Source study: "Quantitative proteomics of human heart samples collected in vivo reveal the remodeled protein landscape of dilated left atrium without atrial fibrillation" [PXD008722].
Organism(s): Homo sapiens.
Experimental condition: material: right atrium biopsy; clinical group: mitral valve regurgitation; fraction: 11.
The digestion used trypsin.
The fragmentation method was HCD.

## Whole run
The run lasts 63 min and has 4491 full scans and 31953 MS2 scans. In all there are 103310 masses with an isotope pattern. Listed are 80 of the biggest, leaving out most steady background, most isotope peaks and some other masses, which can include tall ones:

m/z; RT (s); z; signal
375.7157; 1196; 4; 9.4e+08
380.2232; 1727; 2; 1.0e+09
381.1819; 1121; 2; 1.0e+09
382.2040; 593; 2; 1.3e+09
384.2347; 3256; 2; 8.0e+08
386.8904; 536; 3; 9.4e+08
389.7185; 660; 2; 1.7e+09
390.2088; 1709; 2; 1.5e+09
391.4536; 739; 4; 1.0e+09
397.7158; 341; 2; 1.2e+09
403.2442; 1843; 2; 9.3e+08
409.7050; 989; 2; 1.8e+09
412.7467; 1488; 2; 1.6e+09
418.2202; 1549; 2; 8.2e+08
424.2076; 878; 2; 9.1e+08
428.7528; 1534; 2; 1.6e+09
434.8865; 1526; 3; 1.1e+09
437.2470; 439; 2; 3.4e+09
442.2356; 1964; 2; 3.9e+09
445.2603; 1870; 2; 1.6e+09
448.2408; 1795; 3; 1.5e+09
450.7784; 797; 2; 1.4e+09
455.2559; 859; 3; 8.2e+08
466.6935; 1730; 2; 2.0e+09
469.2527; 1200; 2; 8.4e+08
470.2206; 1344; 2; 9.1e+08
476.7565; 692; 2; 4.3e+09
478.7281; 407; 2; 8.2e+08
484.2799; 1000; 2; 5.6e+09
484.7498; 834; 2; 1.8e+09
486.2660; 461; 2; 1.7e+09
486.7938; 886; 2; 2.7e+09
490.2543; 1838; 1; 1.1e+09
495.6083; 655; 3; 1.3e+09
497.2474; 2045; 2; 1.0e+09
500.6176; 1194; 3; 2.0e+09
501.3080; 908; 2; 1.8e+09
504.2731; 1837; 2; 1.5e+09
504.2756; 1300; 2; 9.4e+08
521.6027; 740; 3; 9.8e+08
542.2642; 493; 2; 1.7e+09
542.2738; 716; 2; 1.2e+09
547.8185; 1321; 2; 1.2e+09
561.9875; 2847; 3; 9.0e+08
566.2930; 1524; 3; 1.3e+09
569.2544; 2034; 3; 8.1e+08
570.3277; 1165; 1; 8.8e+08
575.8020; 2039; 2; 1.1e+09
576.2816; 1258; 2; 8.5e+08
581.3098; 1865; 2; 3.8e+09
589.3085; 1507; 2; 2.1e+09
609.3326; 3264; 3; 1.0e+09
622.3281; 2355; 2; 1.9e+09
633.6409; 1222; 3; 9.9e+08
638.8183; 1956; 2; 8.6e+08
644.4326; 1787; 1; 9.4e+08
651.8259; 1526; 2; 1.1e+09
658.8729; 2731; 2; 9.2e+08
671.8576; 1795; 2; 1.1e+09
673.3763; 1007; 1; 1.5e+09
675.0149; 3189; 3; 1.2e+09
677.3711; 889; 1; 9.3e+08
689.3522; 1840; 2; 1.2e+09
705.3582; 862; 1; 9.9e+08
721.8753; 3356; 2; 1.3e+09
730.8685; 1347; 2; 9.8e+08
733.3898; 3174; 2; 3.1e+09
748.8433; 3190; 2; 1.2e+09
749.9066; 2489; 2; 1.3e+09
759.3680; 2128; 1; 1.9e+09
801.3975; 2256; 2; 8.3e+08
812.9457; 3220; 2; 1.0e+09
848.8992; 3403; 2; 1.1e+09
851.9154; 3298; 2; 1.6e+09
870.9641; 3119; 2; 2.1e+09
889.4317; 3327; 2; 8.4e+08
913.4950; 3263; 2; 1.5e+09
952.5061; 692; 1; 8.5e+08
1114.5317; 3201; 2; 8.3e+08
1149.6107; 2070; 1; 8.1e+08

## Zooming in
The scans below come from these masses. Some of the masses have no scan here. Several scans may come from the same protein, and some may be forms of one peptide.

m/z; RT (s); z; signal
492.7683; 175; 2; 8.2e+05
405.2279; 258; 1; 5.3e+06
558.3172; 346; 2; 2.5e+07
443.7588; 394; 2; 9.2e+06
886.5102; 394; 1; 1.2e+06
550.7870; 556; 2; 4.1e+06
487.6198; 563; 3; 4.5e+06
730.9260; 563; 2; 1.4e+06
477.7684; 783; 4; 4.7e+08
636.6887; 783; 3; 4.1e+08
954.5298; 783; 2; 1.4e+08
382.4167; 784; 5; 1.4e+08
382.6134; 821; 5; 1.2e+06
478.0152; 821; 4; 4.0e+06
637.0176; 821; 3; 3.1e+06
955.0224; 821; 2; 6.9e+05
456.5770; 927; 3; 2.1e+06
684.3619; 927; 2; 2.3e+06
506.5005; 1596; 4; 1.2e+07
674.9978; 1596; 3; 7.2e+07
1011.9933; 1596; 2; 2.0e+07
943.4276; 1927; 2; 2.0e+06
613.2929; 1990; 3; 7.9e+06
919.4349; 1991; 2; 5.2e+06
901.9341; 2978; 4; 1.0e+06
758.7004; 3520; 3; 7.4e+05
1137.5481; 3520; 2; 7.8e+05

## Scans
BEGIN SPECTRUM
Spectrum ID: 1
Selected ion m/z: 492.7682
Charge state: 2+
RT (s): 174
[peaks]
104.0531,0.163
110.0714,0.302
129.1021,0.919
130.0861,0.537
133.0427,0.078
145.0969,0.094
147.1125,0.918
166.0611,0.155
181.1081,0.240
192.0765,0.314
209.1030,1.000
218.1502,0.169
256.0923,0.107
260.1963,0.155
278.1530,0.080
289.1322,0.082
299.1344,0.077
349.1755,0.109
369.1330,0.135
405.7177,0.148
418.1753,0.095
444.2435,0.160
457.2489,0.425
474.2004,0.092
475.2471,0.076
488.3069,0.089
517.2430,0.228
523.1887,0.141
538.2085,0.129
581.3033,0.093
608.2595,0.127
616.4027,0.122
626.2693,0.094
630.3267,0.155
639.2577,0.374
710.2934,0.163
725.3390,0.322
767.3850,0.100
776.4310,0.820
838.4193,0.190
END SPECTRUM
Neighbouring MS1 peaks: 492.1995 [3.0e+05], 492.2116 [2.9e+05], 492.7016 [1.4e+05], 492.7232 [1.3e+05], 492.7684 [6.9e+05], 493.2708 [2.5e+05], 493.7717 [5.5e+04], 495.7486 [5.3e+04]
Putative IDs:
1) AHC[Carbamidomethyl]KEVIK - firm
Source protein: Transcription and mRNA export factor ENY2 (ENY2, Q9NPA8)
Fragment annotation: 147.1125 = y1 | 260.1963 = y2 | 488.3069 = y4 | 616.4027 = y5 | 776.4310 = y6 | 457.2489 = y7^2 | 209.1030 = b2 | 369.1330 = b3 | 626.2693 = b5 | 725.3390 = b6 | 838.4193 = b7 | 129.1021 = y1-H2O | 130.0861 = y1-NH3 | 608.2595 = b5-H2O | 181.1081 = a2 | 289.1322 = int C[Carbamidomethyl]K | 418.1753 = int C[Carbamidomethyl]KE | 517.2430 = int C[Carbamidomethyl]KEV | 110.0714 = immonium H | 133.0427 = immonium C(cam)

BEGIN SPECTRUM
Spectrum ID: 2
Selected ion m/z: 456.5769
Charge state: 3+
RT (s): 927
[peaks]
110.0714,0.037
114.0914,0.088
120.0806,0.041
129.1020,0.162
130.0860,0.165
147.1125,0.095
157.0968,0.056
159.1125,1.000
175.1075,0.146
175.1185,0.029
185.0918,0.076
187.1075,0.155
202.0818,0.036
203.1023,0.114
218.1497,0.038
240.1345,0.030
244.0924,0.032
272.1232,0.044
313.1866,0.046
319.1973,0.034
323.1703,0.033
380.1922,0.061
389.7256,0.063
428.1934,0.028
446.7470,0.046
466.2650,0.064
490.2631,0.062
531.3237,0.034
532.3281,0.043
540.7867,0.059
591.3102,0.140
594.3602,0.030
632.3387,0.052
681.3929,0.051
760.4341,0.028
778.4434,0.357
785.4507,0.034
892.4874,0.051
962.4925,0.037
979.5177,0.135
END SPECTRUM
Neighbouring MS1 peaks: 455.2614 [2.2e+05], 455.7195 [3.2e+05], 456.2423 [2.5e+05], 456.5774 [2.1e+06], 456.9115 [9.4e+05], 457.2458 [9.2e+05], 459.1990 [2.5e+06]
Putative IDs:
1) SVTTSNPSKFTAK - firm
Source protein: Cysteine and glycine-rich protein 3 (CSRP3, P50461)
Fragment annotation: 147.1125 = y1 | 218.1497 = y2 | 319.1973 = y3 | 466.2650 = y4 | 594.3602 = y5 | 681.3929 = y6 | 778.4434 = y7 | 389.7256 = y7^2 | 892.4874 = y8 | 446.7470 = y8^2 | 979.5177 = y9 | 490.2631 = y9^2 | 540.7867 = y10^2 | 591.3102 = y11^2 | 187.1075 = b2 | 129.1020 = y1-H2O | 130.0860 = y1-NH3 | 760.4341 = y7-H2O | 962.4925 = y9-NH3 | 159.1125 = a2 | 157.0968 = int PS-CO | 175.1075 = int TT-CO | 185.0918 = int PS | 202.0818 = int SN | 203.1023 = int TT | 313.1866 = int PSK | 632.3387 = int PSKFTA | 120.0806 = immonium F

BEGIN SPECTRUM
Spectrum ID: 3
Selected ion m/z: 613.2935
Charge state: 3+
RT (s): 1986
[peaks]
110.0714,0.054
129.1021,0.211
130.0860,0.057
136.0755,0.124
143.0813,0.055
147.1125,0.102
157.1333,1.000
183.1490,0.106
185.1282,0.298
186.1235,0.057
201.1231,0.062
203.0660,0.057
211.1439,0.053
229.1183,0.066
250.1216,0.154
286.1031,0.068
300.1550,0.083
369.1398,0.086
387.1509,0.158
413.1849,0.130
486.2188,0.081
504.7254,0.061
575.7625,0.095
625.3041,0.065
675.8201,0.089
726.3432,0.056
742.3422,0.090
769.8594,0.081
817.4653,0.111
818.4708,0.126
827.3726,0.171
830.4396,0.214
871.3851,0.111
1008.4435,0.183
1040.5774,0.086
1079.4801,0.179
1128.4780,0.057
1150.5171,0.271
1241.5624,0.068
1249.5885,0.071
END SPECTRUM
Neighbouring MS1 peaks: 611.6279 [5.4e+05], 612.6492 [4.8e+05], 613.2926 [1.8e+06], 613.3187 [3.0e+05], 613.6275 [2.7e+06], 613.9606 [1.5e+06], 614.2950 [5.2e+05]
Putative IDs:
1) ALDSTTVAAHESEIYCK - firm
Source protein: Cysteine and glycine-rich protein 3 (CSRP3, P50461)
Fragment annotation: 147.1125 = y1 | 250.1216 = y2 | 413.1849 = y3 | 742.3422 = y6 | 871.3851 = y7 | 1008.4435 = y8 | 504.7254 = y8^2 | 1079.4801 = y9 | 1150.5171 = y10 | 575.7625 = y10^2 | 1249.5885 = y11 | 675.8201 = y12^2 | 726.3432 = y13^2 | 769.8594 = y14^2 | 827.3726 = y15^2 | 185.1282 = b2 | 300.1550 = b3 | 129.1021 = y1-H2O | 130.0860 = y1-NH3 | 157.1333 = a2 | 143.0813 = int AA | 201.1231 = int TV | 203.0660 = int DS | 229.1183 = int LD | 110.0714 = immonium H | 136.0755 = immonium Y

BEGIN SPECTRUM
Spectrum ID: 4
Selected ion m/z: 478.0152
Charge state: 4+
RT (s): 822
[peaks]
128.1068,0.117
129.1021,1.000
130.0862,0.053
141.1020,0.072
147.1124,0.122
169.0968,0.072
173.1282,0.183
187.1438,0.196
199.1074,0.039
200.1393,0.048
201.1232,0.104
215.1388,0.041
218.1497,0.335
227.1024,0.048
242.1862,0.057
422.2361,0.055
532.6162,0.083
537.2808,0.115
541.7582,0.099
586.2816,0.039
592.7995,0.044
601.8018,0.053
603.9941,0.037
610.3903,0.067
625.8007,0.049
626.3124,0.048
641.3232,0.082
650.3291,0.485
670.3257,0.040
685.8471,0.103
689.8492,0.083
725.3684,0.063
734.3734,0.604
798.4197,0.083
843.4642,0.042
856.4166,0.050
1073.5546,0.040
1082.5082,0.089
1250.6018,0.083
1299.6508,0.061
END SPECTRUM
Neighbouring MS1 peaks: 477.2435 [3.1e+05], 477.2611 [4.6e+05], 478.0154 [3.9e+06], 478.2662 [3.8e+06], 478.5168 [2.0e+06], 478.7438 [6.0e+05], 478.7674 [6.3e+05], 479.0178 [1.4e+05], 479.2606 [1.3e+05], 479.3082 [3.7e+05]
Putative IDs:
1) VTIKPAPETEKRPQ[Deamidated]DAK - good
Source protein: Complement C3 (C3, P01024)
Fragment annotation: 147.1124 = y1 | 218.1497 = y2 | 843.4642 = y7 | 422.2361 = y7^2 | 1073.5546 = y9 | 537.2808 = y9^2 | 601.8018 = y10^2 | 1299.6508 = y11 | 650.3291 = y11^2 | 685.8471 = y12^2 | 734.3734 = y13^2 | 798.4197 = y14^2 | 532.6162 = y14^3 | 603.9941 = y16^3 | 201.1232 = b2 | 610.3903 = b6 | 129.1021 = y1-H2O | 130.0862 = y1-NH3 | 200.1393 = y2-H2O | 592.7995 = y10-H2O^2 | 641.3232 = y11-H2O^2 | 725.3684 = y13-H2O^2 | 173.1282 = a2 | 141.1020 = int PA-CO | 169.0968 = int PA | 187.1438 = int TI-CO | 199.1074 = int PE-CO | 215.1388 = int TI | 227.1024 = int PE | 242.1862 = int IK

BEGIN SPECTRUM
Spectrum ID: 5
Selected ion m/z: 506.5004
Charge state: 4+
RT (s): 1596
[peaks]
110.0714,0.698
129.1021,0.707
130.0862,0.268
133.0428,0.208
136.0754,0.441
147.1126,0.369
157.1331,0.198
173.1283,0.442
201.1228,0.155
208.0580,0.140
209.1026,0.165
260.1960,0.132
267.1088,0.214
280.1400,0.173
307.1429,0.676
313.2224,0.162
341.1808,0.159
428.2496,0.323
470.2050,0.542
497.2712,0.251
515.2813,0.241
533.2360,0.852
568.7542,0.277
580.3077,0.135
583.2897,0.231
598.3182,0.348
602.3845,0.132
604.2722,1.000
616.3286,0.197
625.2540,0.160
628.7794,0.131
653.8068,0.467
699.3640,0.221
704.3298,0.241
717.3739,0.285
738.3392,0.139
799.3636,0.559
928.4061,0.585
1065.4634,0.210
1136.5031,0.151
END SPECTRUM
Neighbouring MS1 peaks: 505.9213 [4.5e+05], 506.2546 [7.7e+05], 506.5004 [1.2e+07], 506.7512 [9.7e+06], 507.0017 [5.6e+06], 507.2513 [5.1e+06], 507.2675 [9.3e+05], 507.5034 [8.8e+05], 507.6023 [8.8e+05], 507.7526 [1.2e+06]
Putative IDs:
1) KALDSTTVAAHESEIYC[Carbamidomethyl]K - firm
Source protein: Cysteine and glycine-rich protein 3 (CSRP3, P50461)
Fragment annotation: 147.1126 = y1 | 307.1429 = y2 | 470.2050 = y3 | 583.2897 = y4 | 799.3636 = y6 | 928.4061 = y7 | 1065.4634 = y8 | 533.2360 = y8^2 | 1136.5031 = y9 | 568.7542 = y9^2 | 604.2722 = y10^2 | 653.8068 = y11^2 | 704.3298 = y12^2 | 313.2224 = b3 | 428.2496 = b4 | 515.2813 = b5 | 616.3286 = b6 | 717.3739 = b7 | 129.1021 = y1-H2O | 130.0862 = y1-NH3 | 497.2712 = b5-H2O | 598.3182 = b6-H2O | 699.3640 = b7-H2O | 173.1283 = int TV-CO | 201.1228 = int TV | 209.1026 = int AH | 267.1088 = int HE | 280.1400 = int AAH | 110.0714 = immonium H | 133.0428 = immonium C(cam) | 136.0754 = immonium Y

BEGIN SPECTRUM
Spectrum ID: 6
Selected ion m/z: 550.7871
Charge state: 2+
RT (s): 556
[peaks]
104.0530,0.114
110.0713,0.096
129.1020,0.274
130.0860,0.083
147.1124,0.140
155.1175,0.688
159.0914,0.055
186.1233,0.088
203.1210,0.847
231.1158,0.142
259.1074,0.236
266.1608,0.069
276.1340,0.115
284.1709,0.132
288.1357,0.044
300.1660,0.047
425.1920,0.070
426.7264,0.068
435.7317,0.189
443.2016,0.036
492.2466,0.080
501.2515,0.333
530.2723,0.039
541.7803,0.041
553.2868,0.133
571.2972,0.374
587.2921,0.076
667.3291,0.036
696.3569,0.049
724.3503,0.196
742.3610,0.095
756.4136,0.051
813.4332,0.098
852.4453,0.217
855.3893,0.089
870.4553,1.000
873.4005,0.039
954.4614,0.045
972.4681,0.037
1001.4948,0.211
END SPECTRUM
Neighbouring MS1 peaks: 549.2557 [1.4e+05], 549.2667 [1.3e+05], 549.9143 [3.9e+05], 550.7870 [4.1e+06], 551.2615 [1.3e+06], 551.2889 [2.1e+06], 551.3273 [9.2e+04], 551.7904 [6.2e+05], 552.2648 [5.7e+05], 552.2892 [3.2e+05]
Putative IDs:
1) VMGGGKPW[Trp->Kynurenin]HK - good
Source protein: Cysteine and glycine-rich protein 3 (CSRP3, P50461)
Fragment annotation: 147.1124 = y1 | 284.1709 = y2 | 571.2972 = y4 | 756.4136 = y6 | 813.4332 = y7 | 870.4553 = y8 | 435.7317 = y8^2 | 1001.4948 = y9 | 501.2515 = y9^2 | 231.1158 = b2 | 288.1357 = b3 | 530.2723 = b6 | 954.4614 = b9 | 129.1020 = y1-H2O | 130.0860 = y1-NH3 | 266.1608 = y2-H2O | 553.2868 = y4-H2O | 203.1210 = a2 | 541.7803 = p-H2O^2 | 186.1233 = int GK | 300.1660 = int GGGK | 425.1920 = int PW[Trp->Kynurenin]H | 104.0530 = immonium M | 110.0713 = immonium H | 159.0914 = immonium W

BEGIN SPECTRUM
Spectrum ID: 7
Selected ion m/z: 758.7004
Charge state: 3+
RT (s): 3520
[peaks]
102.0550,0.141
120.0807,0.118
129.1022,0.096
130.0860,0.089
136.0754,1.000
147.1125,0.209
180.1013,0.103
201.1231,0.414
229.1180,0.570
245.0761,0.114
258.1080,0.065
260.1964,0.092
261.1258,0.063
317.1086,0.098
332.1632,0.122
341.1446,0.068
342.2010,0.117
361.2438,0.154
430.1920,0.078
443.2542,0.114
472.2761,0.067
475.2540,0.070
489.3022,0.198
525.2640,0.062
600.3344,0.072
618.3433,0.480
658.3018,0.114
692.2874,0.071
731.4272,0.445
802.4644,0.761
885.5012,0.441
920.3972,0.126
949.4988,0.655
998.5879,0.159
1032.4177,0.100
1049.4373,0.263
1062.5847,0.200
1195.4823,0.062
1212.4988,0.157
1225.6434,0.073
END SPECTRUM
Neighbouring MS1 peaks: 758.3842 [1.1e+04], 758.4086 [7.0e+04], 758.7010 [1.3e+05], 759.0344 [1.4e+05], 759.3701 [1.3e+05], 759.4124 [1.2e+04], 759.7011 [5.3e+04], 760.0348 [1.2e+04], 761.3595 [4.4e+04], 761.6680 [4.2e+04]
Putative IDs:
1) VQ[Deamidated]LSNDFDEYIM[Oxidation]AIEQTIK - firm
Source protein: Complement C3 (C3, P01024)
Fragment annotation: 147.1125 = y1 | 260.1964 = y2 | 361.2438 = y3 | 489.3022 = y4 | 618.3433 = y5 | 731.4272 = y6 | 802.4644 = y7 | 949.4988 = y8 | 475.2540 = y8^2 | 1062.5847 = y9 | 1225.6434 = y10 | 229.1180 = b2 | 342.2010 = b3 | 658.3018 = b6 | 920.3972 = b8 | 1049.4373 = b9 | 1212.4988 = b10 | 129.1022 = y1-H2O | 130.0860 = y1-NH3 | 472.2761 = y4-NH3 | 600.3344 = y5-H2O | 885.5012 = y8-CH4SO | 443.2542 = y8-CH4SO^2 | 998.5879 = y9-CH4SO | 525.2640 = b5-H2O | 1032.4177 = b9-NH3 | 1195.4823 = b10-NH3 | 201.1231 = a2 | 245.0761 = int DE | 258.1080 = int EQ | 261.1258 = int IM[Oxidation] | 317.1086 = int SND | 332.1632 = int IM[Oxidation]A | 430.1920 = int LSND | 102.0550 = immonium E | 120.0807 = immonium F | 136.0754 = immonium Y

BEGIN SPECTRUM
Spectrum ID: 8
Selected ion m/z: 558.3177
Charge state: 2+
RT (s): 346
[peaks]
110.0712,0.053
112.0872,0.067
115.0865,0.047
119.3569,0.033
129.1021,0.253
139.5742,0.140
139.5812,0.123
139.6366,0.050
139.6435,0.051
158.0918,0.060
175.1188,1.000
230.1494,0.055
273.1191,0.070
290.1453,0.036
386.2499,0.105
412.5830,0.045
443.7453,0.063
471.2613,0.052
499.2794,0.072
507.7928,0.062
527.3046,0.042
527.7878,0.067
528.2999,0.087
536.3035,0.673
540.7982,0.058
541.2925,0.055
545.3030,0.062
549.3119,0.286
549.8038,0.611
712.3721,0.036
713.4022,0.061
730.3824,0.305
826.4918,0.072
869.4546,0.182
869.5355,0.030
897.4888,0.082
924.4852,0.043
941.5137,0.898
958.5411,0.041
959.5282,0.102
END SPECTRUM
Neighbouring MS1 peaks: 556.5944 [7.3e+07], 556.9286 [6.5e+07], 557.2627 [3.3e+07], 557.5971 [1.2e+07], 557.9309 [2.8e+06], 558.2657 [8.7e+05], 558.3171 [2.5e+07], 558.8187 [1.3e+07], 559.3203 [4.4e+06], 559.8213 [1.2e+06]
Putative IDs:
1) TKRGQAALDR - firm
Source protein: Large ribosomal subunit protein uL13 (RPL13A, P40429)
Fragment annotation: 175.1188 = y1 | 290.1453 = y2 | 545.3030 = y5 | 730.3824 = y7 | 443.7453 = y8^2 | 507.7928 = y9^2 | 230.1494 = b2 | 386.2499 = b3 | 713.4022 = b7 | 826.4918 = b8 | 941.5137 = b9 | 471.2613 = b9^2 | 158.0918 = y1-NH3 | 273.1191 = y2-NH3 | 712.3721 = y7-H2O | 869.4546 = y8-NH3 | 499.2794 = y9-NH3^2 | 924.4852 = b9-NH3 | 549.3119 = p-H2O^2 | 549.8038 = p-NH3^2 | 112.0872 = immonium R-NH3

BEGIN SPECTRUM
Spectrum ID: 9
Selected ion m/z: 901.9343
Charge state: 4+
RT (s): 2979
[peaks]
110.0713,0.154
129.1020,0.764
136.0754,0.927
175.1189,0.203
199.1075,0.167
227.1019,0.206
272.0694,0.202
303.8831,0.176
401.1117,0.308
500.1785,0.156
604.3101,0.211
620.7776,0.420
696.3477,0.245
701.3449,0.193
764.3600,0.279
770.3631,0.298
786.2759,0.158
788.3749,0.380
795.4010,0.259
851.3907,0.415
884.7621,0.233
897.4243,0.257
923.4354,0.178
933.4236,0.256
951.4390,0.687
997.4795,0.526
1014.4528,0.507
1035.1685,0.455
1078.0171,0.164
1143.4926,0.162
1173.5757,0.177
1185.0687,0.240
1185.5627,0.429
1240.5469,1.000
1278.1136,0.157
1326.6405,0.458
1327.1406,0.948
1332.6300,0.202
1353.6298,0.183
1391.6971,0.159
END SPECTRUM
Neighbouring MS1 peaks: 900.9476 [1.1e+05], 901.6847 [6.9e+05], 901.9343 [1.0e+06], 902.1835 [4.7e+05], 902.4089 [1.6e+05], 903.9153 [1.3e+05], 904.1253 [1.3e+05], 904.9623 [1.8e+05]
Putative IDs:
1) KVDATDASYPSVNTC[Carbamidomethyl]VHYLKLPEYSSEEIMR via the M+2 peak - good
Source protein: E3 ubiquitin-protein ligase HECTD1 (HECTD1, Q9ULT8)
Fragment annotation: 175.1189 = y1 | 764.3600 = y6 | 851.3907 = y7 | 1014.4528 = y8 | 1143.4926 = y9 | 1240.5469 = y10 | 620.7776 = y10^2 | 1353.6298 = y11 | 1185.0687 = y19^2 | 1278.1136 = y21^2 | 1326.6405 = y22^2 | 884.7621 = y22^3 | 701.3449 = b7 | 788.3749 = b8 | 951.4390 = b9 | 199.1075 = b4-NH3^2 | 770.3631 = b8-H2O | 933.4236 = b9-H2O | 1173.5757 = b21-NH3^2 | 227.1019 = int PE | 110.0713 = immonium H | 136.0754 = immonium Y | 1185.5627 = y19^2+i | 1327.1406 = y22^2+i

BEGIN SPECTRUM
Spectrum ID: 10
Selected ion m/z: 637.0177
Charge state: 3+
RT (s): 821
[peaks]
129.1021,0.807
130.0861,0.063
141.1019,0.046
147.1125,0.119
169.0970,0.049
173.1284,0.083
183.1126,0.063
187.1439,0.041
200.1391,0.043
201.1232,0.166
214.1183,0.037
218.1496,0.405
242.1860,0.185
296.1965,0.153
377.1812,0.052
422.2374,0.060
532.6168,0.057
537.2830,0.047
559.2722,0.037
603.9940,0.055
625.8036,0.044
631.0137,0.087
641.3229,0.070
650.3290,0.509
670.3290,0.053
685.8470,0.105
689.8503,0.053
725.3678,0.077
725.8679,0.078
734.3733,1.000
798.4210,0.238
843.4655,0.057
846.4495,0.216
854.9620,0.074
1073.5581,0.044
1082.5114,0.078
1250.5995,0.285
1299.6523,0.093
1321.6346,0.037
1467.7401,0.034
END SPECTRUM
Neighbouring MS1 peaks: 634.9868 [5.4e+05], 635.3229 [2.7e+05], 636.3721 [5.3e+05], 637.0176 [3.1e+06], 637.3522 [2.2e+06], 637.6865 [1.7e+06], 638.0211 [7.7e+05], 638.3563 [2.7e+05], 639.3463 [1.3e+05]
The same neutral mass as scan 4, at another charge and at about the same time. Shared peaks include that scan's y9^2, y11, y11^2, y12^2, y13^2, y14^2, y14^3 and y16^3.
Putative IDs:
1) VTIKPAPETEKRPQ[Deamidated]DAK - good
Source protein: Complement C3 (C3, P01024)
Fragment annotation: 147.1125 = y1 | 218.1496 = y2 | 559.2722 = y5 | 843.4655 = y7 | 422.2374 = y7^2 | 1073.5581 = y9 | 537.2830 = y9^2 | 1299.6523 = y11 | 650.3290 = y11^2 | 685.8470 = y12^2 | 1467.7401 = y13 | 734.3733 = y13^2 | 798.4210 = y14^2 | 532.6168 = y14^3 | 854.9620 = y15^2 | 603.9940 = y16^3 | 201.1232 = b2 | 846.4495 = b15^2 | 129.1021 = y1-H2O | 130.0861 = y1-NH3 | 200.1391 = y2-H2O | 641.3229 = y11-H2O^2 | 725.3678 = y13-H2O^2 | 725.8679 = y13-NH3^2 | 183.1126 = b2-H2O | 296.1965 = b3-H2O | 173.1284 = a2 | 631.0137 = p-H2O^3 | 141.1019 = int PA-CO | 169.0970 = int PA | 242.1860 = int IK

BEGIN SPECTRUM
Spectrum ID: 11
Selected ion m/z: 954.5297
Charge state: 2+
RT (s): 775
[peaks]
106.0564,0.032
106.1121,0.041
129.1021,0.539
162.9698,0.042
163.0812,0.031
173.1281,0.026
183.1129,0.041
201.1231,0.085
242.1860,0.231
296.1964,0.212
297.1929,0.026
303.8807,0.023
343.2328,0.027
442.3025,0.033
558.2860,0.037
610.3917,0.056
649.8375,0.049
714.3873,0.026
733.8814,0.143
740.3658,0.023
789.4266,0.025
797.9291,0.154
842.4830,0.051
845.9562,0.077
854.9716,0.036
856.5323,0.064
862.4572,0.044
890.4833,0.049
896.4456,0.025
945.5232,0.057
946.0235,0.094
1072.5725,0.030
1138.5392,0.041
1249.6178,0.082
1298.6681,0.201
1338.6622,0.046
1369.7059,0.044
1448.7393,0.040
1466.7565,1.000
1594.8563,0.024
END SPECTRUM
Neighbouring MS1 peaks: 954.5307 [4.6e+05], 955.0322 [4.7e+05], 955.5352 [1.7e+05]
Compared with scan 10, the neutral mass is about 0.99 Da lighter. Recurring here: that scan's b2. Moved by the same mass, divided by the ion's charge: scan 10's b15^2 to 845.9562, y5 to 558.2860, y7 to 842.4830, y9 to 1072.5725, y11 to 1298.6681.
Putative IDs:
1) VTIKPAPETEKRPQDAK - firm
Source protein: Complement C3 (C3, P01024)
Fragment annotation: 558.2860 = y5 | 714.3873 = y6 | 842.4830 = y7 | 1072.5725 = y9 | 1298.6681 = y11 | 649.8375 = y11^2 | 1369.7059 = y12 | 1466.7565 = y13 | 733.8814 = y13^2 | 1594.8563 = y14 | 797.9291 = y14^2 | 201.1231 = b2 | 442.3025 = b4 | 610.3917 = b6 | 845.9562 = b15^2 | 129.1021 = y1-H2O | 1448.7393 = y13-H2O | 183.1129 = b2-H2O | 296.1964 = b3-H2O | 173.1281 = a2 | 945.5232 = p-H2O^2 | 946.0235 = p-NH3^2 | 242.1860 = int IK | 297.1929 = int KPA | 343.2328 = int TIK

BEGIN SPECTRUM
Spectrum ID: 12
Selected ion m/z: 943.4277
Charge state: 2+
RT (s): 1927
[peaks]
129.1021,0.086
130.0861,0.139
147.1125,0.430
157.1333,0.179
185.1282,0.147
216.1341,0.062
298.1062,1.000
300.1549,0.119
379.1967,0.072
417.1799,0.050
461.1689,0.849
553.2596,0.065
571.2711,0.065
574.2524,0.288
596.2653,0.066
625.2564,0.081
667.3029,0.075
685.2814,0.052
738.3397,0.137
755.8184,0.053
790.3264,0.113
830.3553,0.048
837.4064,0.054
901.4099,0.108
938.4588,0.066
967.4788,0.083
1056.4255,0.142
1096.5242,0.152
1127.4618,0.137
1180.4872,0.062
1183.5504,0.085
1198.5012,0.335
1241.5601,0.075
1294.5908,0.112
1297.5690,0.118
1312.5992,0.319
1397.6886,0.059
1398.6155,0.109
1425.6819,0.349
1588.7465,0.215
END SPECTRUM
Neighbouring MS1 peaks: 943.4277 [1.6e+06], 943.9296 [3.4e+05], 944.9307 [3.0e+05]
Against scan 3, this peptide measures about 47.98 Da heavier. The peaks in common include that scan's b2, b3 and y1. Moved by the same mass: scan 3's y2 to 298.1062, y3 to 461.1689, y6 to 790.3264, y8 to 1056.4255, y9 to 1127.4618.
Putative IDs:
1) ALDSTTVAAHESEIYC[Trioxidation]K - good
Source protein: Cysteine and glycine-rich protein 3 (CSRP3, P50461)
Fragment annotation: 147.1125 = y1 | 298.1062 = y2 | 461.1689 = y3 | 574.2524 = y4 | 790.3264 = y6 | 1056.4255 = y8 | 1127.4618 = y9 | 1198.5012 = y10 | 1297.5690 = y11 | 1398.6155 = y12 | 185.1282 = b2 | 300.1549 = b3 | 967.4788 = b10 | 1096.5242 = b11 | 1183.5504 = b12 | 1312.5992 = b13 | 1425.6819 = b14 | 1588.7465 = b15 | 129.1021 = y1-H2O | 130.0861 = y1-NH3 | 685.2814 = y5-H2O | 1180.4872 = y10-H2O | 571.2711 = b6-H2O | 1294.5908 = b13-H2O | 157.1333 = a2 | 1397.6886 = a14

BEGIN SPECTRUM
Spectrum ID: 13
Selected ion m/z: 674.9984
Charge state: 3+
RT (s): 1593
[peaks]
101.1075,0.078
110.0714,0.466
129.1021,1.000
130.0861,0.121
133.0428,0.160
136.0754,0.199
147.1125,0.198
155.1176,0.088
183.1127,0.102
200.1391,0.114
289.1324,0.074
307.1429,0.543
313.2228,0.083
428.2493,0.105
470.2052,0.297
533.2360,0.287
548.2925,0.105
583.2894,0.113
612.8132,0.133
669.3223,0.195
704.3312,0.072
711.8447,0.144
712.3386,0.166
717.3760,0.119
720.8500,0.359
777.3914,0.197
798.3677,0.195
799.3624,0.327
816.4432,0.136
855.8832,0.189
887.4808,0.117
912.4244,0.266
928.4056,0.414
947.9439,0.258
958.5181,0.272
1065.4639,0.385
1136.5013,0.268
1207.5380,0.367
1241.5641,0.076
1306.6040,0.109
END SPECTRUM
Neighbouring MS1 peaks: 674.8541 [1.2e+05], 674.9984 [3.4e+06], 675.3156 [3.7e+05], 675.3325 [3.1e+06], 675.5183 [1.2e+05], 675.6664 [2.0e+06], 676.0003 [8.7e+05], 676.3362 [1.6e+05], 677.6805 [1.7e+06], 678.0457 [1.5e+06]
The same neutral mass as scan 5, in a different charge state and at about the same time. Shared peaks include that scan's y3, y4, y6, y7, y8, y8^2, y9 and y12^2.
Putative IDs:
1) KALDSTTVAAHESEIYC[Carbamidomethyl]K - firm
Source protein: Cysteine and glycine-rich protein 3 (CSRP3, P50461)
Fragment annotation: 147.1125 = y1 | 307.1429 = y2 | 470.2052 = y3 | 583.2894 = y4 | 712.3386 = y5 | 799.3624 = y6 | 928.4056 = y7 | 1065.4639 = y8 | 533.2360 = y8^2 | 1136.5013 = y9 | 1207.5380 = y10 | 1306.6040 = y11 | 704.3312 = y12^2 | 798.3677 = y14^2 | 855.8832 = y15^2 | 912.4244 = y16^2 | 947.9439 = y17^2 | 200.1391 = b2 | 313.2228 = b3 | 428.2493 = b4 | 717.3760 = b7 | 816.4432 = b8 | 887.4808 = b9 | 958.5181 = b10 | 548.2925 = b11^2 | 612.8132 = b12^2 | 720.8500 = b14^2 | 777.3914 = b15^2 | 129.1021 = y1-H2O | 130.0861 = y1-NH3 | 289.1324 = y2-H2O | 183.1127 = b2-NH3 | 711.8447 = b14-H2O^2 | 101.1075 = a1 | 669.3223 = p-NH3^3 | 110.0714 = immonium H | 133.0428 = immonium C(cam) | 136.0754 = immonium Y

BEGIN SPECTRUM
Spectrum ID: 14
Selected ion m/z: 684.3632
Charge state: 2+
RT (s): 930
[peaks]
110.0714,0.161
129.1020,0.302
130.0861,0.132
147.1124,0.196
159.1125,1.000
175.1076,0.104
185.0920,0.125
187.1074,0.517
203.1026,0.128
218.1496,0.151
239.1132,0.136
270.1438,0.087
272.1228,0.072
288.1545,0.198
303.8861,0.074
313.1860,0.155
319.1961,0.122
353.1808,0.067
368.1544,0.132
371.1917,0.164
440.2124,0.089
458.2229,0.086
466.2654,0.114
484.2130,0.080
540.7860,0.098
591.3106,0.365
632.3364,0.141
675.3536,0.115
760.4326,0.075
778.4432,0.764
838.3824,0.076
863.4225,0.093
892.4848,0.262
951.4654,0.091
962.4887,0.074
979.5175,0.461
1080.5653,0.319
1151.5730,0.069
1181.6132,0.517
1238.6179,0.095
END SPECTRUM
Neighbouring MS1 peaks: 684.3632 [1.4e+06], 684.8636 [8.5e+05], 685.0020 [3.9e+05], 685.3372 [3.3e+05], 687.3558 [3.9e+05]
The same neutral mass as scan 2, at another charge and at about the same time. Recurring here: that scan's y2, y3, y4, y7, y8, y9, y10^2 and y11^2.
Putative IDs:
1) SVTTSNPSKFTAK - firm
Source protein: Cysteine and glycine-rich protein 3 (CSRP3, P50461)
Fragment annotation: 147.1124 = y1 | 218.1496 = y2 | 319.1961 = y3 | 466.2654 = y4 | 778.4432 = y7 | 892.4848 = y8 | 979.5175 = y9 | 1080.5653 = y10 | 540.7860 = y10^2 | 1181.6132 = y11 | 591.3106 = y11^2 | 187.1074 = b2 | 288.1545 = b3 | 129.1020 = y1-H2O | 130.0861 = y1-NH3 | 760.4326 = y7-H2O | 962.4887 = y9-NH3 | 632.3364 = y12-NH3^2 | 270.1438 = b3-H2O | 371.1917 = b4-H2O | 458.2229 = b5-H2O | 159.1125 = a2 | 675.3536 = p-H2O^2 | 175.1076 = int TT-CO | 185.0920 = int PS | 203.1026 = int TT | 313.1860 = int PSK

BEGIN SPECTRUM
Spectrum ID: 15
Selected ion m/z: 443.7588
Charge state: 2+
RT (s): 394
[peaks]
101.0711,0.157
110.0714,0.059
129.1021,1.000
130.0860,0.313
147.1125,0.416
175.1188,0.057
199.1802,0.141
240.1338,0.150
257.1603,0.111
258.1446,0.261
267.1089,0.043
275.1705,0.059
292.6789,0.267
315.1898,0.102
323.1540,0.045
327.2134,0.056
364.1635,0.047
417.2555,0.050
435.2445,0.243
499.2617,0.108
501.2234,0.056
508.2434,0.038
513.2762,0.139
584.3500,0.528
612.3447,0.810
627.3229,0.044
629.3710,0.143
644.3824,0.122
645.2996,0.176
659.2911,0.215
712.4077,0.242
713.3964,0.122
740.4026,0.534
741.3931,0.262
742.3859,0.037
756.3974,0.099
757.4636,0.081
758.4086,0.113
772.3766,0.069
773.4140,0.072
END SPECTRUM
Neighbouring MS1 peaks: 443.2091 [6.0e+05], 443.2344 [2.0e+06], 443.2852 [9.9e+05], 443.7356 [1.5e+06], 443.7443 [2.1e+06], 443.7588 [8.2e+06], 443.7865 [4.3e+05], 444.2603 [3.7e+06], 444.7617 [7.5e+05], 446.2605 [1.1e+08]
Putative IDs:
1) LGREGVQK - firm
Source protein: Complement C3 (C3, P01024)
Fragment annotation: 147.1125 = y1 | 275.1705 = y2 | 327.2134 = b3 | 513.2762 = b5 | 612.3447 = b6 | 740.4026 = b7 | 129.1021 = y1-H2O | 130.0860 = y1-NH3 | 257.1603 = y2-H2O | 258.1446 = y2-NH3 | 756.3974 = y7-NH3 | 584.3500 = a6 | 712.4077 = a7 | 435.2445 = p-NH3^2 | 101.0711 = immonium Q

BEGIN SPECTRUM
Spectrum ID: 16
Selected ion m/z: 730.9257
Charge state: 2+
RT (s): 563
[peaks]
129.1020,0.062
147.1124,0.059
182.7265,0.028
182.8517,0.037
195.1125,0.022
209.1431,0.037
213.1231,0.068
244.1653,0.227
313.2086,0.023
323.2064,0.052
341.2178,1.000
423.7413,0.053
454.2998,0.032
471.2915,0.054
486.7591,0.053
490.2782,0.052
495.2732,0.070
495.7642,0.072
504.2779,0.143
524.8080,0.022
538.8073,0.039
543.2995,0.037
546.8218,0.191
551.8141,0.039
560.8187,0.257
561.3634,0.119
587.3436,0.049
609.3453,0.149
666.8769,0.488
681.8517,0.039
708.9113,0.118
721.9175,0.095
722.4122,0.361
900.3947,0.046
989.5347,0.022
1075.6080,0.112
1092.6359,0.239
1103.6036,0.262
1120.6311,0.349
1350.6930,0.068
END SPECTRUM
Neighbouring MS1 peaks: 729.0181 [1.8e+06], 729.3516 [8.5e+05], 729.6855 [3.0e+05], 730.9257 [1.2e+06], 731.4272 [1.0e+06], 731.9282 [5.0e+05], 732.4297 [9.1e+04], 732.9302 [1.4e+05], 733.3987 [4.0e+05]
Putative IDs:
1) RRHQQTVTIPPK - good
Source protein: Complement C3 (C3, P01024)
Fragment annotation: 147.1124 = y1 | 244.1653 = y2 | 341.2178 = y3 | 454.2998 = y4 | 313.2086 = b2 | 504.2779 = b8^2 | 1120.6311 = b9 | 560.8187 = b9^2 | 609.3453 = b10^2 | 129.1020 = y1-H2O | 323.2064 = y3-H2O | 989.5347 = b8-H2O | 495.2732 = b8-H2O^2 | 495.7642 = b8-NH3^2 | 1103.6036 = b9-NH3 | 551.8141 = b9-H2O^2 | 1092.6359 = a9 | 721.9175 = p-H2O^2 | 722.4122 = p-NH3^2 | 195.1125 = int PP

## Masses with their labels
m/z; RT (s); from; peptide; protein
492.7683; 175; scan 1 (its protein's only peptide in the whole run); AHC[Carbamidomethyl]KEVIK; ENY2 (rests on one peptide)
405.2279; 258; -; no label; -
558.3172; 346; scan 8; TKRGQAALDR; RPL13A
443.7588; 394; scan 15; LGREGVQK; C3
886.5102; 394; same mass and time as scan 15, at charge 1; LGREGVQK; C3
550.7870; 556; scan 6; VMGGGKPW[Trp->Kynurenin]HK; CSRP3
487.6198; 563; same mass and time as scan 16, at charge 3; RRHQQTVTIPPK; C3
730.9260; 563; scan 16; RRHQQTVTIPPK; C3
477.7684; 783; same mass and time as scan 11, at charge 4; VTIKPAPETEKRPQDAK; C3
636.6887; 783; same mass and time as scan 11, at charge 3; VTIKPAPETEKRPQDAK; C3
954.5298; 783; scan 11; VTIKPAPETEKRPQDAK; C3
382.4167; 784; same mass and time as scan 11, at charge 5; VTIKPAPETEKRPQDAK; C3
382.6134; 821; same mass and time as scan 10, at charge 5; VTIKPAPETEKRPQ[Deamidated]DAK; C3
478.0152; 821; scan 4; VTIKPAPETEKRPQ[Deamidated]DAK; C3
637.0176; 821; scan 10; VTIKPAPETEKRPQ[Deamidated]DAK; C3
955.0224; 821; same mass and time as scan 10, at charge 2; VTIKPAPETEKRPQ[Deamidated]DAK; C3
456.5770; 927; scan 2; SVTTSNPSKFTAK; CSRP3
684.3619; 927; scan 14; SVTTSNPSKFTAK; CSRP3
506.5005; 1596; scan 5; KALDSTTVAAHESEIYC[Carbamidomethyl]K; CSRP3
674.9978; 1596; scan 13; KALDSTTVAAHESEIYC[Carbamidomethyl]K; CSRP3
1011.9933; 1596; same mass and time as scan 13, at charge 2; KALDSTTVAAHESEIYC[Carbamidomethyl]K; CSRP3
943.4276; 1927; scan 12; ALDSTTVAAHESEIYC[Trioxidation]K; CSRP3
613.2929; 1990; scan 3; ALDSTTVAAHESEIYCK; CSRP3
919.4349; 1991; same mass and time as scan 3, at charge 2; ALDSTTVAAHESEIYCK; CSRP3
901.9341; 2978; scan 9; KVDATDASYPSVNTC[Carbamidomethyl]VHYLKLPEYSSEEIMR via the M+2 peak; HECTD1
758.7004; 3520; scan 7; VQ[Deamidated]LSNDFDEYIM[Oxidation]AIEQTIK; C3
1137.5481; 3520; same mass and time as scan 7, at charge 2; VQ[Deamidated]LSNDFDEYIM[Oxidation]AIEQTIK; C3

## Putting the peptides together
- Scans 2, 3, 5, 6, 12, 13 and 14: 4 peptides of Cysteine and glycine-rich protein 3 (CSRP3, P50461). These scans cover residues 42-59, 101-113 and 133-142 of its 194 residues.
- Scans 4, 7, 10, 11, 15 and 16: 4 peptides of Complement C3 (C3, P01024). These scans cover residues 880-891, 952-959, 1365-1381 and 1552-1570 of its 1663 residues.